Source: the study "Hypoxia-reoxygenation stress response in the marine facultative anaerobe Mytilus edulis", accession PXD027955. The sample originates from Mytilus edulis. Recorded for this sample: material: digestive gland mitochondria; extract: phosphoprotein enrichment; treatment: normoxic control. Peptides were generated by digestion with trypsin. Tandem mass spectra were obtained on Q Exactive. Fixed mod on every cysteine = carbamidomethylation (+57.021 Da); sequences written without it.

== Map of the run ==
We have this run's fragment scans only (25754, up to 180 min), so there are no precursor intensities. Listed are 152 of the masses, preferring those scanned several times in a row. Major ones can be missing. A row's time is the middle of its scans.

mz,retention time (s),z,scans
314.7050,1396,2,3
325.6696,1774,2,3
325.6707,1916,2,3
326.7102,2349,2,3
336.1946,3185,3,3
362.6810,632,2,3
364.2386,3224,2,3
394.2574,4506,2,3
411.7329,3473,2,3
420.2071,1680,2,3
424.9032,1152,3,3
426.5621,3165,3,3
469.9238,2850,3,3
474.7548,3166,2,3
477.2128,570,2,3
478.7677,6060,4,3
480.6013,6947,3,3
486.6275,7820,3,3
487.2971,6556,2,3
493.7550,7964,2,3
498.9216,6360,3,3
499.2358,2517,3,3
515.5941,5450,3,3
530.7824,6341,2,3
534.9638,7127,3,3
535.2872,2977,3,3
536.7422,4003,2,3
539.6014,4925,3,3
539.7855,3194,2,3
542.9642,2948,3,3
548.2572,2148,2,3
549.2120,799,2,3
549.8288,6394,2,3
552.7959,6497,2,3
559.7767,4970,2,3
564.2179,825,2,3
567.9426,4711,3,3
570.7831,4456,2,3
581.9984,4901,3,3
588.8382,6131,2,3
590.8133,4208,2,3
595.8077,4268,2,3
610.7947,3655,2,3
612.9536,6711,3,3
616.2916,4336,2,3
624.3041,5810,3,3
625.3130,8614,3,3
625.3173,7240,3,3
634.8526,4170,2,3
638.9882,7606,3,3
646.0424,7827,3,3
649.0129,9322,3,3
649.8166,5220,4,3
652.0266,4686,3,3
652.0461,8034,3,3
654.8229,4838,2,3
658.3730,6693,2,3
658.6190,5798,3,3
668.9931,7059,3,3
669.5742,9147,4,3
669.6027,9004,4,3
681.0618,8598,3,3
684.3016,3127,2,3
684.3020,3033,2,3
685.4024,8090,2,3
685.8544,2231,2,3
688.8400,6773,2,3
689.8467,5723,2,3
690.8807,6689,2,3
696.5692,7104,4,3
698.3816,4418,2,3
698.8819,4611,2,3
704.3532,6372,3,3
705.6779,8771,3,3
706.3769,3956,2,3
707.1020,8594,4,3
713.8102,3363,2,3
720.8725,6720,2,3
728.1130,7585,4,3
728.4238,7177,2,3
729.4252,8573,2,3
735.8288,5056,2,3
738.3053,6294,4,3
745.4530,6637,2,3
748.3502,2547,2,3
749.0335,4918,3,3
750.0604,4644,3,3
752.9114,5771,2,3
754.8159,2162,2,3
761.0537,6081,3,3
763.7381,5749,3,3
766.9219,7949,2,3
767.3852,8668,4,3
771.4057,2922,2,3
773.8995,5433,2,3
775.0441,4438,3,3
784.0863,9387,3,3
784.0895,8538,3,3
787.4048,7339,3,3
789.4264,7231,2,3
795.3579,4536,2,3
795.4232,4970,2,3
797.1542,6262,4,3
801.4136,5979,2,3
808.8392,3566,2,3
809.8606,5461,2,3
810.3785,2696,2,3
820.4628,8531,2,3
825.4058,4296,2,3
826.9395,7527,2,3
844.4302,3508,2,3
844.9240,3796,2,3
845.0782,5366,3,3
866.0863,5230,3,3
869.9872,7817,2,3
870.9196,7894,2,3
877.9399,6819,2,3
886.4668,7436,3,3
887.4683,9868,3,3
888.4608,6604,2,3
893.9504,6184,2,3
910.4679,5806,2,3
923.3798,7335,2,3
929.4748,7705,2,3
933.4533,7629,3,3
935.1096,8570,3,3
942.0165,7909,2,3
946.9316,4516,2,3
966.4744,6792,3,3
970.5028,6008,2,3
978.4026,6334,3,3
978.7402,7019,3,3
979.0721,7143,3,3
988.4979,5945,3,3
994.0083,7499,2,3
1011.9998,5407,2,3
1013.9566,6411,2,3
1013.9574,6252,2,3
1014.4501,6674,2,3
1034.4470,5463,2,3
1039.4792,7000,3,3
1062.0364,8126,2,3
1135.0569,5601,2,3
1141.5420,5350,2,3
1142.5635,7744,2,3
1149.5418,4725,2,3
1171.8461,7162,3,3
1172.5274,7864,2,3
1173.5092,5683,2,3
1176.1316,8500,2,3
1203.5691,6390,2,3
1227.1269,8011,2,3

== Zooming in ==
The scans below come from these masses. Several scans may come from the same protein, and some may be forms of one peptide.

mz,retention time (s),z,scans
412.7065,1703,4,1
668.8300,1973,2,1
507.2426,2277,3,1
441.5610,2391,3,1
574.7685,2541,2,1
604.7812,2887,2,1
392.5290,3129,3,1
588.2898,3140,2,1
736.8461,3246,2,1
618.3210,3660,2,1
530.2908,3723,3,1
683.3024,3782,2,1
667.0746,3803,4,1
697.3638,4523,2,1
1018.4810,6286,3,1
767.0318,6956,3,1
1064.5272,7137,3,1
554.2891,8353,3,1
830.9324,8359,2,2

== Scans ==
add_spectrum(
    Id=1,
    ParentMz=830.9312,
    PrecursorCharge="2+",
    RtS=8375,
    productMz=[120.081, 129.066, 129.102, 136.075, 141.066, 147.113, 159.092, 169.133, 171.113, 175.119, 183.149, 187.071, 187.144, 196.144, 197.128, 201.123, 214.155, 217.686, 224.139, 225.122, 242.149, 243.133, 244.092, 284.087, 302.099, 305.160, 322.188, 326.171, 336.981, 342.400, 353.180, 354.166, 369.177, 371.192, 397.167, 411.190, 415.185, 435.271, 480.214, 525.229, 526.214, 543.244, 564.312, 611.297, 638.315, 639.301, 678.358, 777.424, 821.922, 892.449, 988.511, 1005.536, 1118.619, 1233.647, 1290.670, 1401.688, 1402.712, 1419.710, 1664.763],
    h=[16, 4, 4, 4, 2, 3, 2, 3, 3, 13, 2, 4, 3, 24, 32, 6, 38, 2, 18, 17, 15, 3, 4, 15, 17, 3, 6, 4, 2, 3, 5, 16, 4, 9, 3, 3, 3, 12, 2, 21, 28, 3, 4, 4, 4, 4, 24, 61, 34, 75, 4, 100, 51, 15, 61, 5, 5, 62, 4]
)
Fragment ions: 120.081 = immonium F; 175.119 = y1; 187.071 = int EG; 214.155 = a2; 224.139 = b2-18; 225.122 = b2-17; 242.149 = b2; 243.133 = int LE; 244.092 = int NE; 284.087 = int EGD-18; 302.099 = int EGD; 305.160 = y2-17; 322.188 = y2; 353.180 = b3-18; 354.166 = b3-17; 371.192 = b3; 411.190 = b4-17; 415.185 = int LEGD; 435.271 = y3; 525.229 = b5-18; 526.214 = b5-17; 543.244 = b5; 564.312 = y4; 638.315 = b6-18; 639.301 = b6-17; 678.358 = y5; 777.424 = y6; 821.922 = prec-18^2; 892.449 = y7; 988.511 = y8-17; 1005.536 = y8; 1118.619 = y9; 1233.647 = y10; 1290.670 = y11; 1401.688 = y12-18; 1419.710 = y12
Proposed sequence: QLEGDILDVNEIFR
Confidence in the match: 99%
From: STX7 (MEDL_38127, A0A8S3T341)

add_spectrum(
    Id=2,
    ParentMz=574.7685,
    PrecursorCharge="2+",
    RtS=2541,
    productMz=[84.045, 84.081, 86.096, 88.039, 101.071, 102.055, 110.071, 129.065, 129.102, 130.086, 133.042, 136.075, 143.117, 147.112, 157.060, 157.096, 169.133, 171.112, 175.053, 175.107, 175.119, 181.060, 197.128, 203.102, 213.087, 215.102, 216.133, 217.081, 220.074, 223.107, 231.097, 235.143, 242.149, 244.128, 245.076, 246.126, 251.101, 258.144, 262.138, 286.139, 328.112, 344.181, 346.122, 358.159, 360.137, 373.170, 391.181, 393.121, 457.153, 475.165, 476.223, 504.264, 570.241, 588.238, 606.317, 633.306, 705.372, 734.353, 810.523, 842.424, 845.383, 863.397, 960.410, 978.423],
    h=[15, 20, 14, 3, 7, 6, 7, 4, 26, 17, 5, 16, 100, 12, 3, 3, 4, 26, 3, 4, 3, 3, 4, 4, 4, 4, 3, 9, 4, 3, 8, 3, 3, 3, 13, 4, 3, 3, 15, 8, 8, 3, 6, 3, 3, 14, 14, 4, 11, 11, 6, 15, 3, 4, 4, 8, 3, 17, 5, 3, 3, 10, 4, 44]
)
Fragment ions: 84.045 = immonium E-18; 84.081 = immonium K-17; 86.096 = immonium L/I; 88.039 = immonium D; 102.055 = immonium E; 129.102 = y1-18; 130.086 = y1-17; 143.117 = a2; 147.112 = y1; 171.112 = b2; 203.102 = int ET-28; 213.087 = int ET-18; 215.102 = int VD; 217.081 = int DE-28; 231.097 = int ET; 244.128 = y2-18; 245.076 = int DE; 258.144 = a3; 262.138 = y2; 286.139 = b3; 328.112 = int DET-18; 344.181 = int TEI; 346.122 = int DET; 358.159 = int IED; 360.137 = int ETE; 373.170 = y3-18; 391.181 = y3; 475.165 = int DETE; 504.264 = y4; 633.306 = y5; 734.353 = y6; 845.383 = y7-18; 863.397 = y7; 960.410 = y8-18; 978.423 = y8
Proposed sequence: AVDETEIEDK
Confidence in the match: 99%
From: Uncharacterized protein (MEDL_12583, A0A8S3QXK3)

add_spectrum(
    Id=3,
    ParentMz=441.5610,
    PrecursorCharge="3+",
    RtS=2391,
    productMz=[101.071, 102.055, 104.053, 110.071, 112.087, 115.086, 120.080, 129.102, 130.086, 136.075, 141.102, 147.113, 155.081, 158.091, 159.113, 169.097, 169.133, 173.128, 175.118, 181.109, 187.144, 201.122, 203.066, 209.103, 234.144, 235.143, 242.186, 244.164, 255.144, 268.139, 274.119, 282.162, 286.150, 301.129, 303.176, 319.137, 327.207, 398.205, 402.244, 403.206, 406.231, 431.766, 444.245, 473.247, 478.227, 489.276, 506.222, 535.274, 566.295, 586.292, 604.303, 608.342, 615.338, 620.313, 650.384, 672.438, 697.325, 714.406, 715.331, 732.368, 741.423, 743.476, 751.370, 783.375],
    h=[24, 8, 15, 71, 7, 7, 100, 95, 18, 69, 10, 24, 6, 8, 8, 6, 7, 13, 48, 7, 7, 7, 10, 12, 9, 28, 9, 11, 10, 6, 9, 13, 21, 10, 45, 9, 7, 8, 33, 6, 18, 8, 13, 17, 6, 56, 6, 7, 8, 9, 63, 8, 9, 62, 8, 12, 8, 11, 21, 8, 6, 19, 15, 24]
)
Fragment ions: 101.071 = immonium Q; 112.087 = immonium R-17; 120.080 = immonium F; 158.091 = y1-17; 175.118 = y1; 242.186 = b2; 286.150 = y2-17; 303.176 = y2; 402.244 = y3; 444.245 = b4; 478.227 = int KSDF; 489.276 = y4; 586.292 = y5-18; 604.303 = y5; 715.331 = y6-17; 732.368 = y6
Proposed sequence: LKSDFQDSVQR
Confidence in the match: 99%
From: STX7 (MEDL_38127, A0A8S3T341)

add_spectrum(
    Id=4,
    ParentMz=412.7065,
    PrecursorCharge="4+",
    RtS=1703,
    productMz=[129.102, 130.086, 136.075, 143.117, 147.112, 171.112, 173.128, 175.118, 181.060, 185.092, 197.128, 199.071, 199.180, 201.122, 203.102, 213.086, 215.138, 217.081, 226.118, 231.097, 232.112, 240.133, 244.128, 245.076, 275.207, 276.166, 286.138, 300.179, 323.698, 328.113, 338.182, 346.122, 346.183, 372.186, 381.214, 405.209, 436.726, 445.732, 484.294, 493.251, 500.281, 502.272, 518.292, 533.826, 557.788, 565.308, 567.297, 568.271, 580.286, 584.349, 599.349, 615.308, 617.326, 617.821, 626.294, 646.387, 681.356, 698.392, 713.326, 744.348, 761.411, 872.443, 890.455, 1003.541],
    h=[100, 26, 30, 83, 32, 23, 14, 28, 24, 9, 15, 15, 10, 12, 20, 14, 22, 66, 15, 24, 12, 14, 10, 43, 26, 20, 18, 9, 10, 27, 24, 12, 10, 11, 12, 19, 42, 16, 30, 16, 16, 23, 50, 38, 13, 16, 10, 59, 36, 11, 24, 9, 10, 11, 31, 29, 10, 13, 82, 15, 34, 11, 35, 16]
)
Against scan 2, the neutral mass is about 499.27 Da heavier. Shared peaks include that scan's b2, b3 and y1. Shifted by that mass: scan 2's y2 to 761.411 (y7 here), y3 to 890.455 (y8 here), y4 to 1003.541 (y9 here).
Fragment ions: 129.102 = y1-18; 130.086 = y1-17; 143.117 = a2; 147.112 = y1; 171.112 = b2; 275.207 = y2; 286.138 = b3; 323.698 = y6^2; 328.113 = int DET-18; 346.122 = int DET; 372.186 = int KGGE; 381.214 = y7^2; 436.726 = y8-18^2; 445.732 = y8^2; 500.281 = y5-18; 502.272 = y9^2; 518.292 = y5; 557.788 = y10-18^2; 646.387 = y6; 761.411 = y7; 872.443 = y8-18; 890.455 = y8; 1003.541 = y9
Proposed sequence: AVDETEIEDKGGEKK
Confidence in the match: 99%
From: Uncharacterized protein (MEDL_12583, A0A8S3QXK3)

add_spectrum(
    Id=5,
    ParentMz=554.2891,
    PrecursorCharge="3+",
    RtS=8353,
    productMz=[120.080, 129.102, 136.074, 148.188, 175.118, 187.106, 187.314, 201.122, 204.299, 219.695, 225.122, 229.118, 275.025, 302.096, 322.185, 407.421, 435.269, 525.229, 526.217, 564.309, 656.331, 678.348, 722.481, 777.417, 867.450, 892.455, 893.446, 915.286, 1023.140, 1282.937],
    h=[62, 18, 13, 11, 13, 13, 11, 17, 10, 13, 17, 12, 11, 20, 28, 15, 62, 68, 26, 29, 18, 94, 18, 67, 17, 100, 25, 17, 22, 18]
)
Same neutral mass as scan 1, in a different charge state and at about the same time. Shared peaks include scan 1's y1, y2, y3, y4, y5, y6 and y7.
Fragment ions: 120.080 = immonium F; 175.118 = y1; 201.122 = int DI-28; 225.122 = b2-17; 229.118 = int DI; 302.096 = int EGD; 322.185 = y2; 435.269 = y3; 525.229 = b5-18; 526.217 = b5-17; 564.309 = y4; 656.331 = b6; 678.348 = y5; 777.417 = y6; 892.455 = y7
Proposed sequence: QLEGDILDVNEIFR
Confidence in the match: 99%
From: STX7 (MEDL_38127, A0A8S3T341)

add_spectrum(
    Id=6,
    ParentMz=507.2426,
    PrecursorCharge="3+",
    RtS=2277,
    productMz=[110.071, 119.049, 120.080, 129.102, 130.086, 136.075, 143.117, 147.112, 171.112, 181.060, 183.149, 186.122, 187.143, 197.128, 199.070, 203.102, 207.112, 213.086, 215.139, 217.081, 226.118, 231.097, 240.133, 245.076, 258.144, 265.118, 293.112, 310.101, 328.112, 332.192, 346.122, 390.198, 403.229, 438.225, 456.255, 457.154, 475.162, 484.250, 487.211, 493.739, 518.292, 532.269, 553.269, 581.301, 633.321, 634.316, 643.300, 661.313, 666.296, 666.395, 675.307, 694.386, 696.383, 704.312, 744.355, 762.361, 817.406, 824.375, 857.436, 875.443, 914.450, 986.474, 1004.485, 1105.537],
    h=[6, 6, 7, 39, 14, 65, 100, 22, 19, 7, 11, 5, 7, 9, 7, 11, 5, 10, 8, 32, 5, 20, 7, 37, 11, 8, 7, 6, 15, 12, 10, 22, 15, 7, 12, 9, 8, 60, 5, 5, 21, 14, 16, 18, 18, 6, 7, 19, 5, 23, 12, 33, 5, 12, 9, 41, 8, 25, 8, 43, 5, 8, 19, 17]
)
Compared with scan 4, the neutral mass is about 128.09 Da lighter. Shared peaks include that scan's b2 and y1. Moved by the same mass: that scan's y5 to 390.198 (y4 here), y6 to 518.292 (y5 here), y7 to 633.321 (y6 here), y8 to 762.361 (y7 here), y9 to 875.443 (y8 here).
Fragment ions: 129.102 = y1-18; 130.086 = y1-17; 143.117 = a2; 147.112 = y1; 171.112 = b2; 258.144 = a3; 328.112 = int DET-18; 346.122 = int DET; 390.198 = y4; 438.225 = y8^2; 475.162 = int DETE; 493.739 = y9-18^2; 518.292 = y5; 553.269 = y10^2; 633.321 = y6; 666.296 = y12-18^2; 675.307 = y12^2; 744.355 = y7-18; 762.361 = y7; 857.436 = y8-18; 875.443 = y8; 986.474 = y9-18; 1004.485 = y9; 1105.537 = y10
Proposed sequence: AVDETEIEDKGGEK
Confidence in the match: 99%
From: Uncharacterized protein (MEDL_12583, A0A8S3QXK3)

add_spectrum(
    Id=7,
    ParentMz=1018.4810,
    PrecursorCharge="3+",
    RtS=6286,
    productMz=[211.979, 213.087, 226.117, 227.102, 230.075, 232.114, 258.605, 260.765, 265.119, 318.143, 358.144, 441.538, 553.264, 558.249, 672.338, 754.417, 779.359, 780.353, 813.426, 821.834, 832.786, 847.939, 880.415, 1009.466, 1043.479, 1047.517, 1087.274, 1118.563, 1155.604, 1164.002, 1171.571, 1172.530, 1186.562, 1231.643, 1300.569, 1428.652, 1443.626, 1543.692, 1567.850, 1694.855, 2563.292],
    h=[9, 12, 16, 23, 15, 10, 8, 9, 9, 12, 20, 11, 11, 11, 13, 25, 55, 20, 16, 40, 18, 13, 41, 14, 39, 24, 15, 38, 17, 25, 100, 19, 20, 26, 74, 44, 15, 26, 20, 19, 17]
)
Fragment ions: 553.264 = y4; 779.359 = y6; 880.415 = y7; 1043.479 = y8; 1300.569 = y11; 1428.652 = y12; 1543.692 = y13
Proposed sequence: KAPEMLSTEDFFLDKEGAYTPEQSYR picked at isotope +1
Confidence in the match: 90%
From: Uncharacterized protein (MEDL_12583, A0A8S3QXK3)

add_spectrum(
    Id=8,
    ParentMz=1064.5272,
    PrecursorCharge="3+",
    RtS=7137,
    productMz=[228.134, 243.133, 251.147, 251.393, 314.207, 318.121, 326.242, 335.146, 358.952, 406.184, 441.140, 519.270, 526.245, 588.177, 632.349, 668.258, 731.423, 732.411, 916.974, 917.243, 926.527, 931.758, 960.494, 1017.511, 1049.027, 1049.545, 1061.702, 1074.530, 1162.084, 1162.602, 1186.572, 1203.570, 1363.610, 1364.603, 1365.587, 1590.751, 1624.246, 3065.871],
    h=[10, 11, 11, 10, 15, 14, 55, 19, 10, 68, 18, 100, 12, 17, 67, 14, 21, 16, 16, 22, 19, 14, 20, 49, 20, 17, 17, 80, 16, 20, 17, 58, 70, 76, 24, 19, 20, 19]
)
Fragment ions: 228.134 = int NL; 314.207 = int IVT; 318.121 = y2-17; 326.242 = b3; 335.146 = y2; 406.184 = y3; 519.270 = y4; 632.349 = y5; 731.423 = y6; 926.527 = b10; 960.494 = y8; 1017.511 = y9; 1074.530 = y10; 1186.572 = y11-17; 1203.570 = y11; 1363.610 = y12; 1364.603 = y12 iso1; 1590.751 = y14
Proposed sequence: VIIVTGANTGIGYAAAQ[Deamidated]NLCEGGNDVILACR
Confidence in the match: 30%
Other contenders: VIIVTGANTGIGYAAAQNLCEGGNDVILACR picked at isotope +1 - 25%; VIIVTGANTGIGYAAAQN[Deamidated]LCEGGNDVILACR - 25%; VIIVTGAN[Deamidated]TGIGYAAAQNLCEGGNDVILACR - 10%
From: Uncharacterized protein (MEDL_12583, A0A8S3QXK3)

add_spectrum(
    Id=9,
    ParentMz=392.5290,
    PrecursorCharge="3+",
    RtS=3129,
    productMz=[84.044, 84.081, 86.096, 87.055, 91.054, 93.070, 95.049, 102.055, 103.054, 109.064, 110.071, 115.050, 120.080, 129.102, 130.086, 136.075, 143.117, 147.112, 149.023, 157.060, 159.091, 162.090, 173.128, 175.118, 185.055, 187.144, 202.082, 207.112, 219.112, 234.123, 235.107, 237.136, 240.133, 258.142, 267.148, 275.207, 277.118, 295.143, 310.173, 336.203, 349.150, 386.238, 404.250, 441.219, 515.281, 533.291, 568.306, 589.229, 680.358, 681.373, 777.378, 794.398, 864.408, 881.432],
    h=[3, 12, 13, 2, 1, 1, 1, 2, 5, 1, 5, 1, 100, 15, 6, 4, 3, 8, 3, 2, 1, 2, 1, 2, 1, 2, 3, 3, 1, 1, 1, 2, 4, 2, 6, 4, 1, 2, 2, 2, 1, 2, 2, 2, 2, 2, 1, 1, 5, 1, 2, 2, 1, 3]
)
Fragment ions: 84.044 = immonium E-18; 84.081 = immonium K-17; 87.055 = immonium N; 102.055 = immonium E; 120.080 = immonium F; 129.102 = y1-18; 130.086 = y1-17; 147.112 = y1; 202.082 = int SN; 207.112 = int FS-28; 235.107 = int FS; 258.142 = y4-18^2; 267.148 = y4^2; 275.207 = y2; 277.118 = int FE; 295.143 = b2; 349.150 = int FSN; 386.238 = y3-18; 404.250 = y3; 441.219 = y7^2; 515.281 = y4-18; 533.291 = y4; 680.358 = y5; 777.378 = y6-17; 794.398 = y6; 864.408 = y7-17; 881.432 = y7
Proposed sequence: FFSNFEEKK
Confidence in the match: 99%
From: Uncharacterized protein (MEDL_12583, A0A8S3QXK3)

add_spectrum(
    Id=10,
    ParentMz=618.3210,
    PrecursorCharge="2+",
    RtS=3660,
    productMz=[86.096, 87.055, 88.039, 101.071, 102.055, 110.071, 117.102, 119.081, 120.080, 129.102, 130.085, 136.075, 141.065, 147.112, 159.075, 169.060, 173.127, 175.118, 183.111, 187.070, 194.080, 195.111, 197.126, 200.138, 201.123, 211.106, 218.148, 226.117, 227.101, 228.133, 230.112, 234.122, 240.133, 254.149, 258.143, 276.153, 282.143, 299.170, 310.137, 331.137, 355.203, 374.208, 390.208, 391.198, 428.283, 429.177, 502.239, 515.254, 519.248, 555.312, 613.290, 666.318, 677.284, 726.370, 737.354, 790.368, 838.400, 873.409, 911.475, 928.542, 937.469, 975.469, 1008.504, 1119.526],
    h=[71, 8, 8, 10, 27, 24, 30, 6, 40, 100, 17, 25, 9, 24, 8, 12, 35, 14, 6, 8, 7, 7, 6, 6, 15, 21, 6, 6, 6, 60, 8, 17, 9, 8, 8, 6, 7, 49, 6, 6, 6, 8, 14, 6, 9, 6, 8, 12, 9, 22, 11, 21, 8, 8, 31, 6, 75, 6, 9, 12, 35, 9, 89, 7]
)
Fragment ions: 101.071 = immonium Q; 102.055 = immonium E; 120.080 = immonium F; 141.065 = int SA-18; 159.075 = int SA; 173.127 = int VT-28; 175.118 = y1; 183.111 = int VT-18; 200.138 = a2; 201.123 = int VT; 211.106 = b2-17; 228.133 = b2; 282.143 = b3-17; 299.170 = b3; 390.208 = y4; 519.248 = y5; 666.318 = y6; 737.354 = y7; 838.400 = y8; 937.469 = y9; 1008.504 = y10; 1119.526 = y11-17
Proposed sequence: VQAVTAFESAGR
Confidence in the match: 99%
From: EF-hand domain-containing protein (MEDL_6919, A0A8S3QD65)

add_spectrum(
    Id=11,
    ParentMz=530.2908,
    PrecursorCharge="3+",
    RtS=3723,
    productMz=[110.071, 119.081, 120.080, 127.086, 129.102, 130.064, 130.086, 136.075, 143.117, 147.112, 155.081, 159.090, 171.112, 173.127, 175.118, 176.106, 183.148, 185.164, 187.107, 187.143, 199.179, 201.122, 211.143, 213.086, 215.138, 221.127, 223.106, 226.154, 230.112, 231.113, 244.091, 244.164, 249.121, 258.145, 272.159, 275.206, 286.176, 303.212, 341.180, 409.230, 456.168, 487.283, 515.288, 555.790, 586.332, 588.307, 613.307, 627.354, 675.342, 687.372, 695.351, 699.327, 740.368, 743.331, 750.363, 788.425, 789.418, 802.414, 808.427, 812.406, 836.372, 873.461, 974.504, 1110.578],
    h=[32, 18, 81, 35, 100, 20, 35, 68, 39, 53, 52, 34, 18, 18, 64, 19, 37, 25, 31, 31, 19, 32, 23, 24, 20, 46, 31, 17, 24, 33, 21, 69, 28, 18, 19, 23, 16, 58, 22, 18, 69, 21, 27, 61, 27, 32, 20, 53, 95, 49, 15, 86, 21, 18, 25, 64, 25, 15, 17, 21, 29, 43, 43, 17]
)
Fragment ions: 127.086 = a2; 129.102 = y1-18; 130.086 = y1-17; 147.112 = y1; 155.081 = b2; 187.107 = y3-17^2; 275.206 = y2; 487.283 = y4; 555.790 = y10^2; 812.406 = y7-17; 1110.578 = y10
Proposed sequence: GPLPLPPSNEVPDKK picked at isotope +1
Confidence in the match: 70%
Other contenders: something else - 30%
From: C-type lectin domain-containing protein (MEDL_35885, A0A8S3SVR4), if the peptide is right

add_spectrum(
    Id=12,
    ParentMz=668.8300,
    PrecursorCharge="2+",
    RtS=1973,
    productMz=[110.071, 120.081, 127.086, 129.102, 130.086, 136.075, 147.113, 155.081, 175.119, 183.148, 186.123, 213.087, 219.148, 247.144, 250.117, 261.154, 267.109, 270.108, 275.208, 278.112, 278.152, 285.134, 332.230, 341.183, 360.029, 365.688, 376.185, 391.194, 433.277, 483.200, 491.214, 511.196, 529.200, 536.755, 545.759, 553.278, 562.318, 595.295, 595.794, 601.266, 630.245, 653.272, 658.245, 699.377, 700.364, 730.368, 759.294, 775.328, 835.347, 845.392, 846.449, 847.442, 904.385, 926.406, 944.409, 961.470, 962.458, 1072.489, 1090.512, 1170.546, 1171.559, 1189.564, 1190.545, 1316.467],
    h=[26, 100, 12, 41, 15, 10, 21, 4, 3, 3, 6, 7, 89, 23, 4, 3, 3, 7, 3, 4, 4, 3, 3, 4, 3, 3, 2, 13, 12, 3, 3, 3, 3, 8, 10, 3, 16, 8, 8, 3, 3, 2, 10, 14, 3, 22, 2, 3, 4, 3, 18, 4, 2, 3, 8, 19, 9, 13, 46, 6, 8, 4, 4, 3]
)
Fragment ions: 110.071 = immonium H; 120.081 = immonium F; 129.102 = y1-18; 130.086 = y1-17; 147.113 = y1; 186.123 = int GK; 219.148 = a2; 247.144 = b2; 267.109 = int HE; 275.208 = y2; 285.134 = int FH; 332.230 = y3; 341.183 = y6-18^2; 376.185 = b3; 433.277 = y4; 491.214 = b4; 529.200 = int EDFH; 536.755 = y9-18^2; 545.759 = y9^2; 562.318 = y5; 595.295 = y10^2; 595.794 = y10^2 iso1; 699.377 = y6; 846.449 = y7; 904.385 = b7; 961.470 = y8; 1072.489 = y9-18; 1090.512 = y9; 1171.559 = y10-18; 1190.545 = b10
Proposed sequence: FVEDFHETGKK
Confidence in the match: 99%
From: Uncharacterized protein (MEDL_12583, A0A8S3QXK3)

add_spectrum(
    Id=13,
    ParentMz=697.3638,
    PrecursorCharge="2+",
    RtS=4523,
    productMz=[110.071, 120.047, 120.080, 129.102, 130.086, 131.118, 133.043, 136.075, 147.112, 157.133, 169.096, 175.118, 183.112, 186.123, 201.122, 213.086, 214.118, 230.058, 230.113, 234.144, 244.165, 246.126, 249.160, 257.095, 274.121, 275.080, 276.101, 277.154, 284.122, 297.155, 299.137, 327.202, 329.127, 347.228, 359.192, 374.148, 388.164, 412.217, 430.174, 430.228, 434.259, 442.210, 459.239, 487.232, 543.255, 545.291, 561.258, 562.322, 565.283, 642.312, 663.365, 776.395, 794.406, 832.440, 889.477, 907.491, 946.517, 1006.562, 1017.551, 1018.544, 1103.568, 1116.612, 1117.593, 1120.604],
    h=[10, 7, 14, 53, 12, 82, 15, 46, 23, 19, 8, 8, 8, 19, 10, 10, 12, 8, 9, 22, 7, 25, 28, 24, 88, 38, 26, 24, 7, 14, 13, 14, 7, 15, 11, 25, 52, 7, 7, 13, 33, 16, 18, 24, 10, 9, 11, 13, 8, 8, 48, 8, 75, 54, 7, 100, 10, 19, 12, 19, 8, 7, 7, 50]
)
Fragment ions: 129.102 = y1-18; 130.086 = y1-17; 133.043 = immonium C(cam); 147.112 = y1; 183.112 = int SL-18; 186.123 = int NV-28; 201.122 = int SL; 214.118 = int NV; 230.113 = int TQ; 234.144 = y2; 246.126 = a2; 274.121 = b2; 275.080 = int CN; 327.202 = int NVL; 347.228 = y3; 374.148 = int CNV; 388.164 = b3; 430.228 = int TQSL; 434.259 = y4; 459.239 = a4; 487.232 = b4; 545.291 = y5-17; 562.322 = y5; 663.365 = y6; 776.395 = y7-18; 794.406 = y7; 889.477 = y8-18; 907.491 = y8; 1006.562 = y9; 1103.568 = y10-17; 1120.604 = y10
Proposed sequence: LCNVLMTQSLSK
Confidence in the match: 99%
From: Uncharacterized protein (MEDL_12583, A0A8S3QXK3)
Probably mixed in: AGM[Oxidation]VWPGLTSETK [z=2] - 276.101 = b3; 565.283 = y5; 832.440 = y8; 1117.593 = y10

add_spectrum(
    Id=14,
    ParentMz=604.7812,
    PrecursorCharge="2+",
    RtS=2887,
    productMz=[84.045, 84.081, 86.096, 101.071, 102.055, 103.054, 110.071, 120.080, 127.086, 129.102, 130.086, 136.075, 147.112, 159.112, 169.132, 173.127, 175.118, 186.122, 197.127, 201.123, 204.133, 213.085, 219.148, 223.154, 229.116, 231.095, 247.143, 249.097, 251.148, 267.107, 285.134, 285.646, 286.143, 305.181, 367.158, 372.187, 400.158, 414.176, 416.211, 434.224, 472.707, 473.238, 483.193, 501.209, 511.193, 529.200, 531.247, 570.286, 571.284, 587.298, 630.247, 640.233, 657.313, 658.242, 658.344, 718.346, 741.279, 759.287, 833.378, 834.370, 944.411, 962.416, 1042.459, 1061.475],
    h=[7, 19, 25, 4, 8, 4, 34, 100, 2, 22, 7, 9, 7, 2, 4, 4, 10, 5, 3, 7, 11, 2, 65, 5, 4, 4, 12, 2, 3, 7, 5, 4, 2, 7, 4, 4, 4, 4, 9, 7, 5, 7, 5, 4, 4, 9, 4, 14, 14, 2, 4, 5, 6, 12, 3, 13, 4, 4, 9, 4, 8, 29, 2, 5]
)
Relative to scan 12, the neutral mass is about 128.10 Da lighter. Recurring here: scan 12's b2 and y1. Shifted by that mass: scan 12's y3 to 204.133 (y2 here), y4 to 305.181 (y3 here), y5 to 434.224 (y4 here), y6 to 571.284 (y5 here), y7 to 718.346 (y6 here).
Fragment ions: 84.045 = immonium E-18; 84.081 = immonium K-17; 102.055 = immonium E; 110.071 = immonium H; 120.080 = immonium F; 129.102 = y1-18; 130.086 = y1-17; 147.112 = y1; 186.122 = y2-18; 201.123 = int VE-28; 204.133 = y2; 213.085 = int ET-18; 219.148 = a2; 229.116 = int VE; 231.095 = int ET; 247.143 = b2; 249.097 = int HE-18; 267.107 = int HE; 285.134 = int FH; 286.143 = y5^2; 305.181 = y3; 400.158 = int DFH; 414.176 = int FHE; 416.211 = y4-18; 434.224 = y4; 472.707 = y8-18^2; 529.200 = int EDFH; 531.247 = y9^2; 571.284 = y5; 718.346 = y6; 833.378 = y7; 944.411 = y8-18; 962.416 = y8; 1061.475 = y9
Proposed sequence: FVEDFHETGK
Confidence in the match: 99%
From: Uncharacterized protein (MEDL_12583, A0A8S3QXK3)

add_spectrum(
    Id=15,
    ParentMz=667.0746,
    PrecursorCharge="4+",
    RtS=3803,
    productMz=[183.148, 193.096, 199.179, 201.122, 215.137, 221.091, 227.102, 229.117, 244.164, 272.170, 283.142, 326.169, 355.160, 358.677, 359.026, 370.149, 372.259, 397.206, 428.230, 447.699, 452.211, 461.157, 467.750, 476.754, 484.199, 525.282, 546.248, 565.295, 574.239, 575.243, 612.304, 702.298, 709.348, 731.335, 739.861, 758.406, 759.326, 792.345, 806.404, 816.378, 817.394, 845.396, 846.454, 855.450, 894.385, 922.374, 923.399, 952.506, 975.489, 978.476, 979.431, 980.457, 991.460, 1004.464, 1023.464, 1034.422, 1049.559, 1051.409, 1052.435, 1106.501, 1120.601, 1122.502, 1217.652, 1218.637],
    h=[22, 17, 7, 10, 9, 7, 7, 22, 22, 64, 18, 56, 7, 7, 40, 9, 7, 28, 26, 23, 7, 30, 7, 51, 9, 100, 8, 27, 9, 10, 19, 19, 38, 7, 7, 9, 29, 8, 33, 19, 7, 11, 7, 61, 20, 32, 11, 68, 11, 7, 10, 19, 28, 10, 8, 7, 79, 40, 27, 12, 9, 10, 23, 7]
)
Fragment ions: 244.164 = y2; 326.169 = int PLD; 355.160 = int PQE; 372.259 = y3; 397.206 = int PLDA; 428.230 = y7^2; 452.211 = int PPQE; 461.157 = b3; 467.750 = y8-18^2; 476.754 = y8^2; 484.199 = int PQEE; 525.282 = y9^2; 546.248 = a4; 565.295 = int PLDAPA; 574.239 = b4; 575.243 = b9^2; 709.348 = int PPQEEK; 758.406 = y6; 855.450 = y7; 952.506 = y8; 1034.422 = b8-18; 1049.559 = y9; 1052.435 = b8; 1120.601 = y10; 1217.652 = y11
Proposed sequence: YCHLEGYEPLDAPAPPPQEEKPK
Confidence in the match: 90%
From: Uncharacterized protein (MEDL_12583, A0A8S3QXK3)

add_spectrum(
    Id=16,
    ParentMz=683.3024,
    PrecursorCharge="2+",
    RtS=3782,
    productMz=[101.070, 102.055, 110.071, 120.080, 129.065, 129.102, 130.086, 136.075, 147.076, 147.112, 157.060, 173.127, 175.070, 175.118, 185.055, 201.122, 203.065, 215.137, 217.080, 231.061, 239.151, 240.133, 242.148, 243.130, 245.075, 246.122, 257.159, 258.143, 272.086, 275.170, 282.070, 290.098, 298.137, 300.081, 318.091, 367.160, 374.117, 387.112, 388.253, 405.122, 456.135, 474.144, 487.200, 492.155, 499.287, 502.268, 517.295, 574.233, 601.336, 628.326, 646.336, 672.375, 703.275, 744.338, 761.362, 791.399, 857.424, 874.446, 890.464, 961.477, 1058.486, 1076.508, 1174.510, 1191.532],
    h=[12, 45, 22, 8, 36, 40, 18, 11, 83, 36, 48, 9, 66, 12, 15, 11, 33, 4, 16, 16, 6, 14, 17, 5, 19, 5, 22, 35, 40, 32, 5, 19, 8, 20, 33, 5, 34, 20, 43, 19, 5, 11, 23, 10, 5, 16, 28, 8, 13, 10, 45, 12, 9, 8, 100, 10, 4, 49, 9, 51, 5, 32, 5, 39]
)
Fragment ions: 101.070 = immonium Q; 102.055 = immonium E; 129.102 = y1-18; 130.086 = y1-17; 147.076 = a2; 147.112 = y1; 157.060 = b2-18; 173.127 = int SL-28; 175.070 = b2; 185.055 = int SD-18; 201.122 = int SL; 203.065 = int SD; 215.137 = int EL-28; 217.080 = int DE-28; 231.061 = int DD; 242.148 = int LQ; 243.130 = int EL; 245.075 = int DE; 257.159 = y2-18; 258.143 = y2-17; 272.086 = b3-18; 275.170 = y2; 290.098 = b3; 300.081 = int SDD-18; 318.091 = int SDD; 374.117 = int DEE; 387.112 = b4-18; 388.253 = y3; 405.122 = b4; 474.144 = b5-18; 487.200 = int LDEE; 492.155 = b5; 499.287 = y4-18; 517.295 = y4; 628.326 = y5-18; 646.336 = y5; 744.338 = y6-17; 761.362 = y6; 857.424 = y7-17; 874.446 = y7; 961.477 = y8; 1058.486 = y9-18; 1076.508 = y9; 1174.510 = y10-17; 1191.532 = y10
Proposed sequence: SSDDSLDEELQK
Confidence in the match: 99%
From: Uncharacterized protein (MEDL_12583, A0A8S3QXK3)

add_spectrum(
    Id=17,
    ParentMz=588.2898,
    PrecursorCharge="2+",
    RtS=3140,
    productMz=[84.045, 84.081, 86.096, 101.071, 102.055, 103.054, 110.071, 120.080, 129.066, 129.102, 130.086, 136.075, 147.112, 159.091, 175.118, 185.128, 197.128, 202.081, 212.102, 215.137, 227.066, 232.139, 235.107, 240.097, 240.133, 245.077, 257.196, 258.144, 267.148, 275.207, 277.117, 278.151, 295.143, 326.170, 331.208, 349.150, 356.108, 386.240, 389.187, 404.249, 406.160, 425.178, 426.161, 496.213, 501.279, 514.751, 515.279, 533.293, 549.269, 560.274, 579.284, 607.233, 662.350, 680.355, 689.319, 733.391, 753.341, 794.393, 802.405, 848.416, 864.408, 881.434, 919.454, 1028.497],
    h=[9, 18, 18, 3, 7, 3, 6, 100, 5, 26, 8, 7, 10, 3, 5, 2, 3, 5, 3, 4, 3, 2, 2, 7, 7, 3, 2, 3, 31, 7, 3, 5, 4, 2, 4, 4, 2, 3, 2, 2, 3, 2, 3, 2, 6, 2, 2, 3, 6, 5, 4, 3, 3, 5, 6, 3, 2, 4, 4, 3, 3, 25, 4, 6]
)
Same neutral mass as scan 9, in a different charge state and at about the same time. Recurring here: scan 9's y1, y2, y3, y4, y4^2, y5, y6 and y7.
Fragment ions: 84.045 = immonium E-18; 84.081 = immonium K-17; 102.055 = immonium E; 120.080 = immonium F; 129.102 = y1-18; 130.086 = y1-17; 147.112 = y1; 202.081 = int SN; 235.107 = int FS; 257.196 = y2-18; 258.144 = y4-18^2; 267.148 = y4^2; 275.207 = y2; 277.117 = int FE; 295.143 = b2; 349.150 = int FSN; 386.240 = y3-18; 389.187 = y6-17^2; 404.249 = y3; 406.160 = int FEE; 496.213 = b4; 514.751 = y8^2; 515.279 = y4-18; 533.293 = y4; 579.284 = prec-18^2; 662.350 = y5-18; 680.355 = y5; 794.393 = y6; 864.408 = y7-17; 881.434 = y7; 1028.497 = y8
Proposed sequence: FFSNFEEKK
Confidence in the match: 99%
From: Uncharacterized protein (MEDL_12583, A0A8S3QXK3)

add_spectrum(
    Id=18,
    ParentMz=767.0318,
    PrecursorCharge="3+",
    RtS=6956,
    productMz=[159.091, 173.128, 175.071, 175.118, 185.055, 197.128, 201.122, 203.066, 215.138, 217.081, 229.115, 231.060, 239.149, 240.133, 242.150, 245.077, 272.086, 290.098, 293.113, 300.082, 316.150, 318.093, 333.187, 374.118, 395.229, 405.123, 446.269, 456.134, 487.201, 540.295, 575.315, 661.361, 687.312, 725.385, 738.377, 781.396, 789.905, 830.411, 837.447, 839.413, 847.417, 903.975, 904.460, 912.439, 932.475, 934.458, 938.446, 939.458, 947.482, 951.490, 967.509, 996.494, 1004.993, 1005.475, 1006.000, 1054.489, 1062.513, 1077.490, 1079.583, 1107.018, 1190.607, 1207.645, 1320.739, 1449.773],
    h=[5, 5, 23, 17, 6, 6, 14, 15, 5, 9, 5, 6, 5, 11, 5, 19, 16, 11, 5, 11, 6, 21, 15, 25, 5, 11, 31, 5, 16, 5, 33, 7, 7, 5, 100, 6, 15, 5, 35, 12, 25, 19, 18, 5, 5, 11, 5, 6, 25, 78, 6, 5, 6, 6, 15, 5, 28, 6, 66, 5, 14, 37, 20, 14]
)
Fragment ions: 173.128 = int SL-28; 175.071 = b2; 175.118 = y1; 185.055 = int SD-18; 201.122 = int SL; 203.066 = int SD; 217.081 = int DE-28; 231.060 = int DD; 242.150 = int LQ; 245.077 = int DE; 272.086 = b3-18; 290.098 = b3; 293.113 = int YE; 300.082 = int SDD-18; 316.150 = int DSL; 318.093 = int SDD; 333.187 = y3; 374.118 = int DEE; 405.123 = b4; 446.269 = y4; 487.201 = int LDEE; 540.295 = y9^2; 575.315 = y5; 725.385 = y12^2; 738.377 = y6; 781.396 = y13-17^2; 789.905 = y13^2; 837.447 = y7; 847.417 = y14^2; 903.975 = y15^2; 934.458 = y8-17; 947.482 = y16^2; 951.490 = y8; 996.494 = y17-17^2; 1004.993 = y17^2; 1062.513 = y18^2; 1079.583 = y9; 1190.607 = y10-17; 1207.645 = y10; 1320.739 = y11; 1449.773 = y12
Proposed sequence: SSDDSLDEELQKNVYELSAR picked at isotope +1
Confidence in the match: 99%
From: Uncharacterized protein (MEDL_12583, A0A8S3QXK3)

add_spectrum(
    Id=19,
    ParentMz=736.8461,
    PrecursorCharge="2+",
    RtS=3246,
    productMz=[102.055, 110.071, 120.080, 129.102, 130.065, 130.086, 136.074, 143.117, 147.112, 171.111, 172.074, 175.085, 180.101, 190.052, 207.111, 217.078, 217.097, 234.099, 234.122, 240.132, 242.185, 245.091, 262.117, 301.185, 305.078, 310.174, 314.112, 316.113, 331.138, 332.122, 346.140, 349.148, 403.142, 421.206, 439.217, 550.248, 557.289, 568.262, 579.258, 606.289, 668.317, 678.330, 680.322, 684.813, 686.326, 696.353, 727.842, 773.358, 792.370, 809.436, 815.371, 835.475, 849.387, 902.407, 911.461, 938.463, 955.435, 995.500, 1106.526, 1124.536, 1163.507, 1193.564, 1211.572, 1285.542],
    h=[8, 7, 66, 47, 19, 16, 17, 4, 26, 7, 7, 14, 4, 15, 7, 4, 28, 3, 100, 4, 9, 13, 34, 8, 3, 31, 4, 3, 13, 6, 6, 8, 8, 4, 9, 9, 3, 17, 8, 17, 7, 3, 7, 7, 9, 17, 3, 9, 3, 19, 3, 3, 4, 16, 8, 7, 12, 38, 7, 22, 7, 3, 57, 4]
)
Fragment ions: 102.055 = immonium E; 120.080 = immonium F; 129.102 = y1-18; 130.086 = y1-17; 136.074 = immonium Y; 147.112 = y1; 234.122 = a2; 242.185 = int LK; 245.091 = b2-17; 262.117 = b2; 310.174 = y2; 316.113 = int EGE; 331.138 = b3-18; 332.122 = b3-17; 349.148 = b3; 403.142 = int SEGE; 421.206 = y3-18; 439.217 = y3; 550.248 = y4-18; 568.262 = y4; 606.289 = y10^2; 696.353 = y5; 727.842 = prec-18^2; 809.436 = y6; 995.500 = y8; 1106.526 = y9-18; 1124.536 = y9; 1163.507 = b10; 1193.564 = y10-18; 1211.572 = y10
Proposed sequence: NFSEGELKEEYK
Confidence in the match: 99%
From: C-type lectin domain-containing protein (MEDL_35885, A0A8S3SVR4)

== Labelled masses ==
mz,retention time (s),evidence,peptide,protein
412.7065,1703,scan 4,AVDETEIEDKGGEKK,Uncharacterized protein (A0A8S3QXK3)
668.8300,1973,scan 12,FVEDFHETGKK,Uncharacterized protein (A0A8S3QXK3)
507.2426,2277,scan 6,AVDETEIEDKGGEK,Uncharacterized protein (A0A8S3QXK3)
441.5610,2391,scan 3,LKSDFQDSVQR,STX7 (A0A8S3T341)
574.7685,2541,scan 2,AVDETEIEDK,Uncharacterized protein (A0A8S3QXK3)
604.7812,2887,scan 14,FVEDFHETGK,Uncharacterized protein (A0A8S3QXK3)
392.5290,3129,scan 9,FFSNFEEKK,Uncharacterized protein (A0A8S3QXK3)
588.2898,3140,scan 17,FFSNFEEKK,Uncharacterized protein (A0A8S3QXK3)
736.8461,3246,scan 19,NFSEGELKEEYK,C-type lectin domain-containing protein (A0A8S3SVR4)
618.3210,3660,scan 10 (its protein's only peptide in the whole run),VQAVTAFESAGR,EF-hand domain-containing protein (A0A8S3QD65) (rests on one peptide)
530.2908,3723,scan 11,GPLPLPPSNEVPDKK picked at isotope +1 (uncertain),"C-type lectin domain-containing protein (A0A8S3SVR4), if the peptide is right"
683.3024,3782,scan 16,SSDDSLDEELQK,Uncharacterized protein (A0A8S3QXK3)
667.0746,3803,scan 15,YCHLEGYEPLDAPAPPPQEEKPK,Uncharacterized protein (A0A8S3QXK3)
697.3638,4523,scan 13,LCNVLMTQSLSK,Uncharacterized protein (A0A8S3QXK3)
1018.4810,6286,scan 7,KAPEMLSTEDFFLDKEGAYTPEQSYR picked at isotope +1,Uncharacterized protein (A0A8S3QXK3)
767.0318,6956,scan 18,SSDDSLDEELQKNVYELSAR picked at isotope +1,Uncharacterized protein (A0A8S3QXK3)
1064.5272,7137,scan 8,VIIVTGANTGIGYAAAQ[Deamidated]NLCEGGNDVILACR (uncertain),Uncharacterized protein (A0A8S3QXK3)
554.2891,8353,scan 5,QLEGDILDVNEIFR,STX7 (A0A8S3T341)
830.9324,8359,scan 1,QLEGDILDVNEIFR,STX7 (A0A8S3T341)

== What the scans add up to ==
- Scans 1, 3 and 5: 2 peptides of STX7 (MEDL_38127, A0A8S3T341). These scans cover residues 55-65 and 137-150 of its 221 residues.
- Scans 2, 4, 6, 7, 8, 9, 12, 13, 14, 15, 16, 17 and 18: 12 peptides of Uncharacterized protein (MEDL_12583, A0A8S3QXK3). These scans cover residues 19-49, 86-96, 168-193, 197-208, 285-336 and 346-360 of its 446 residues.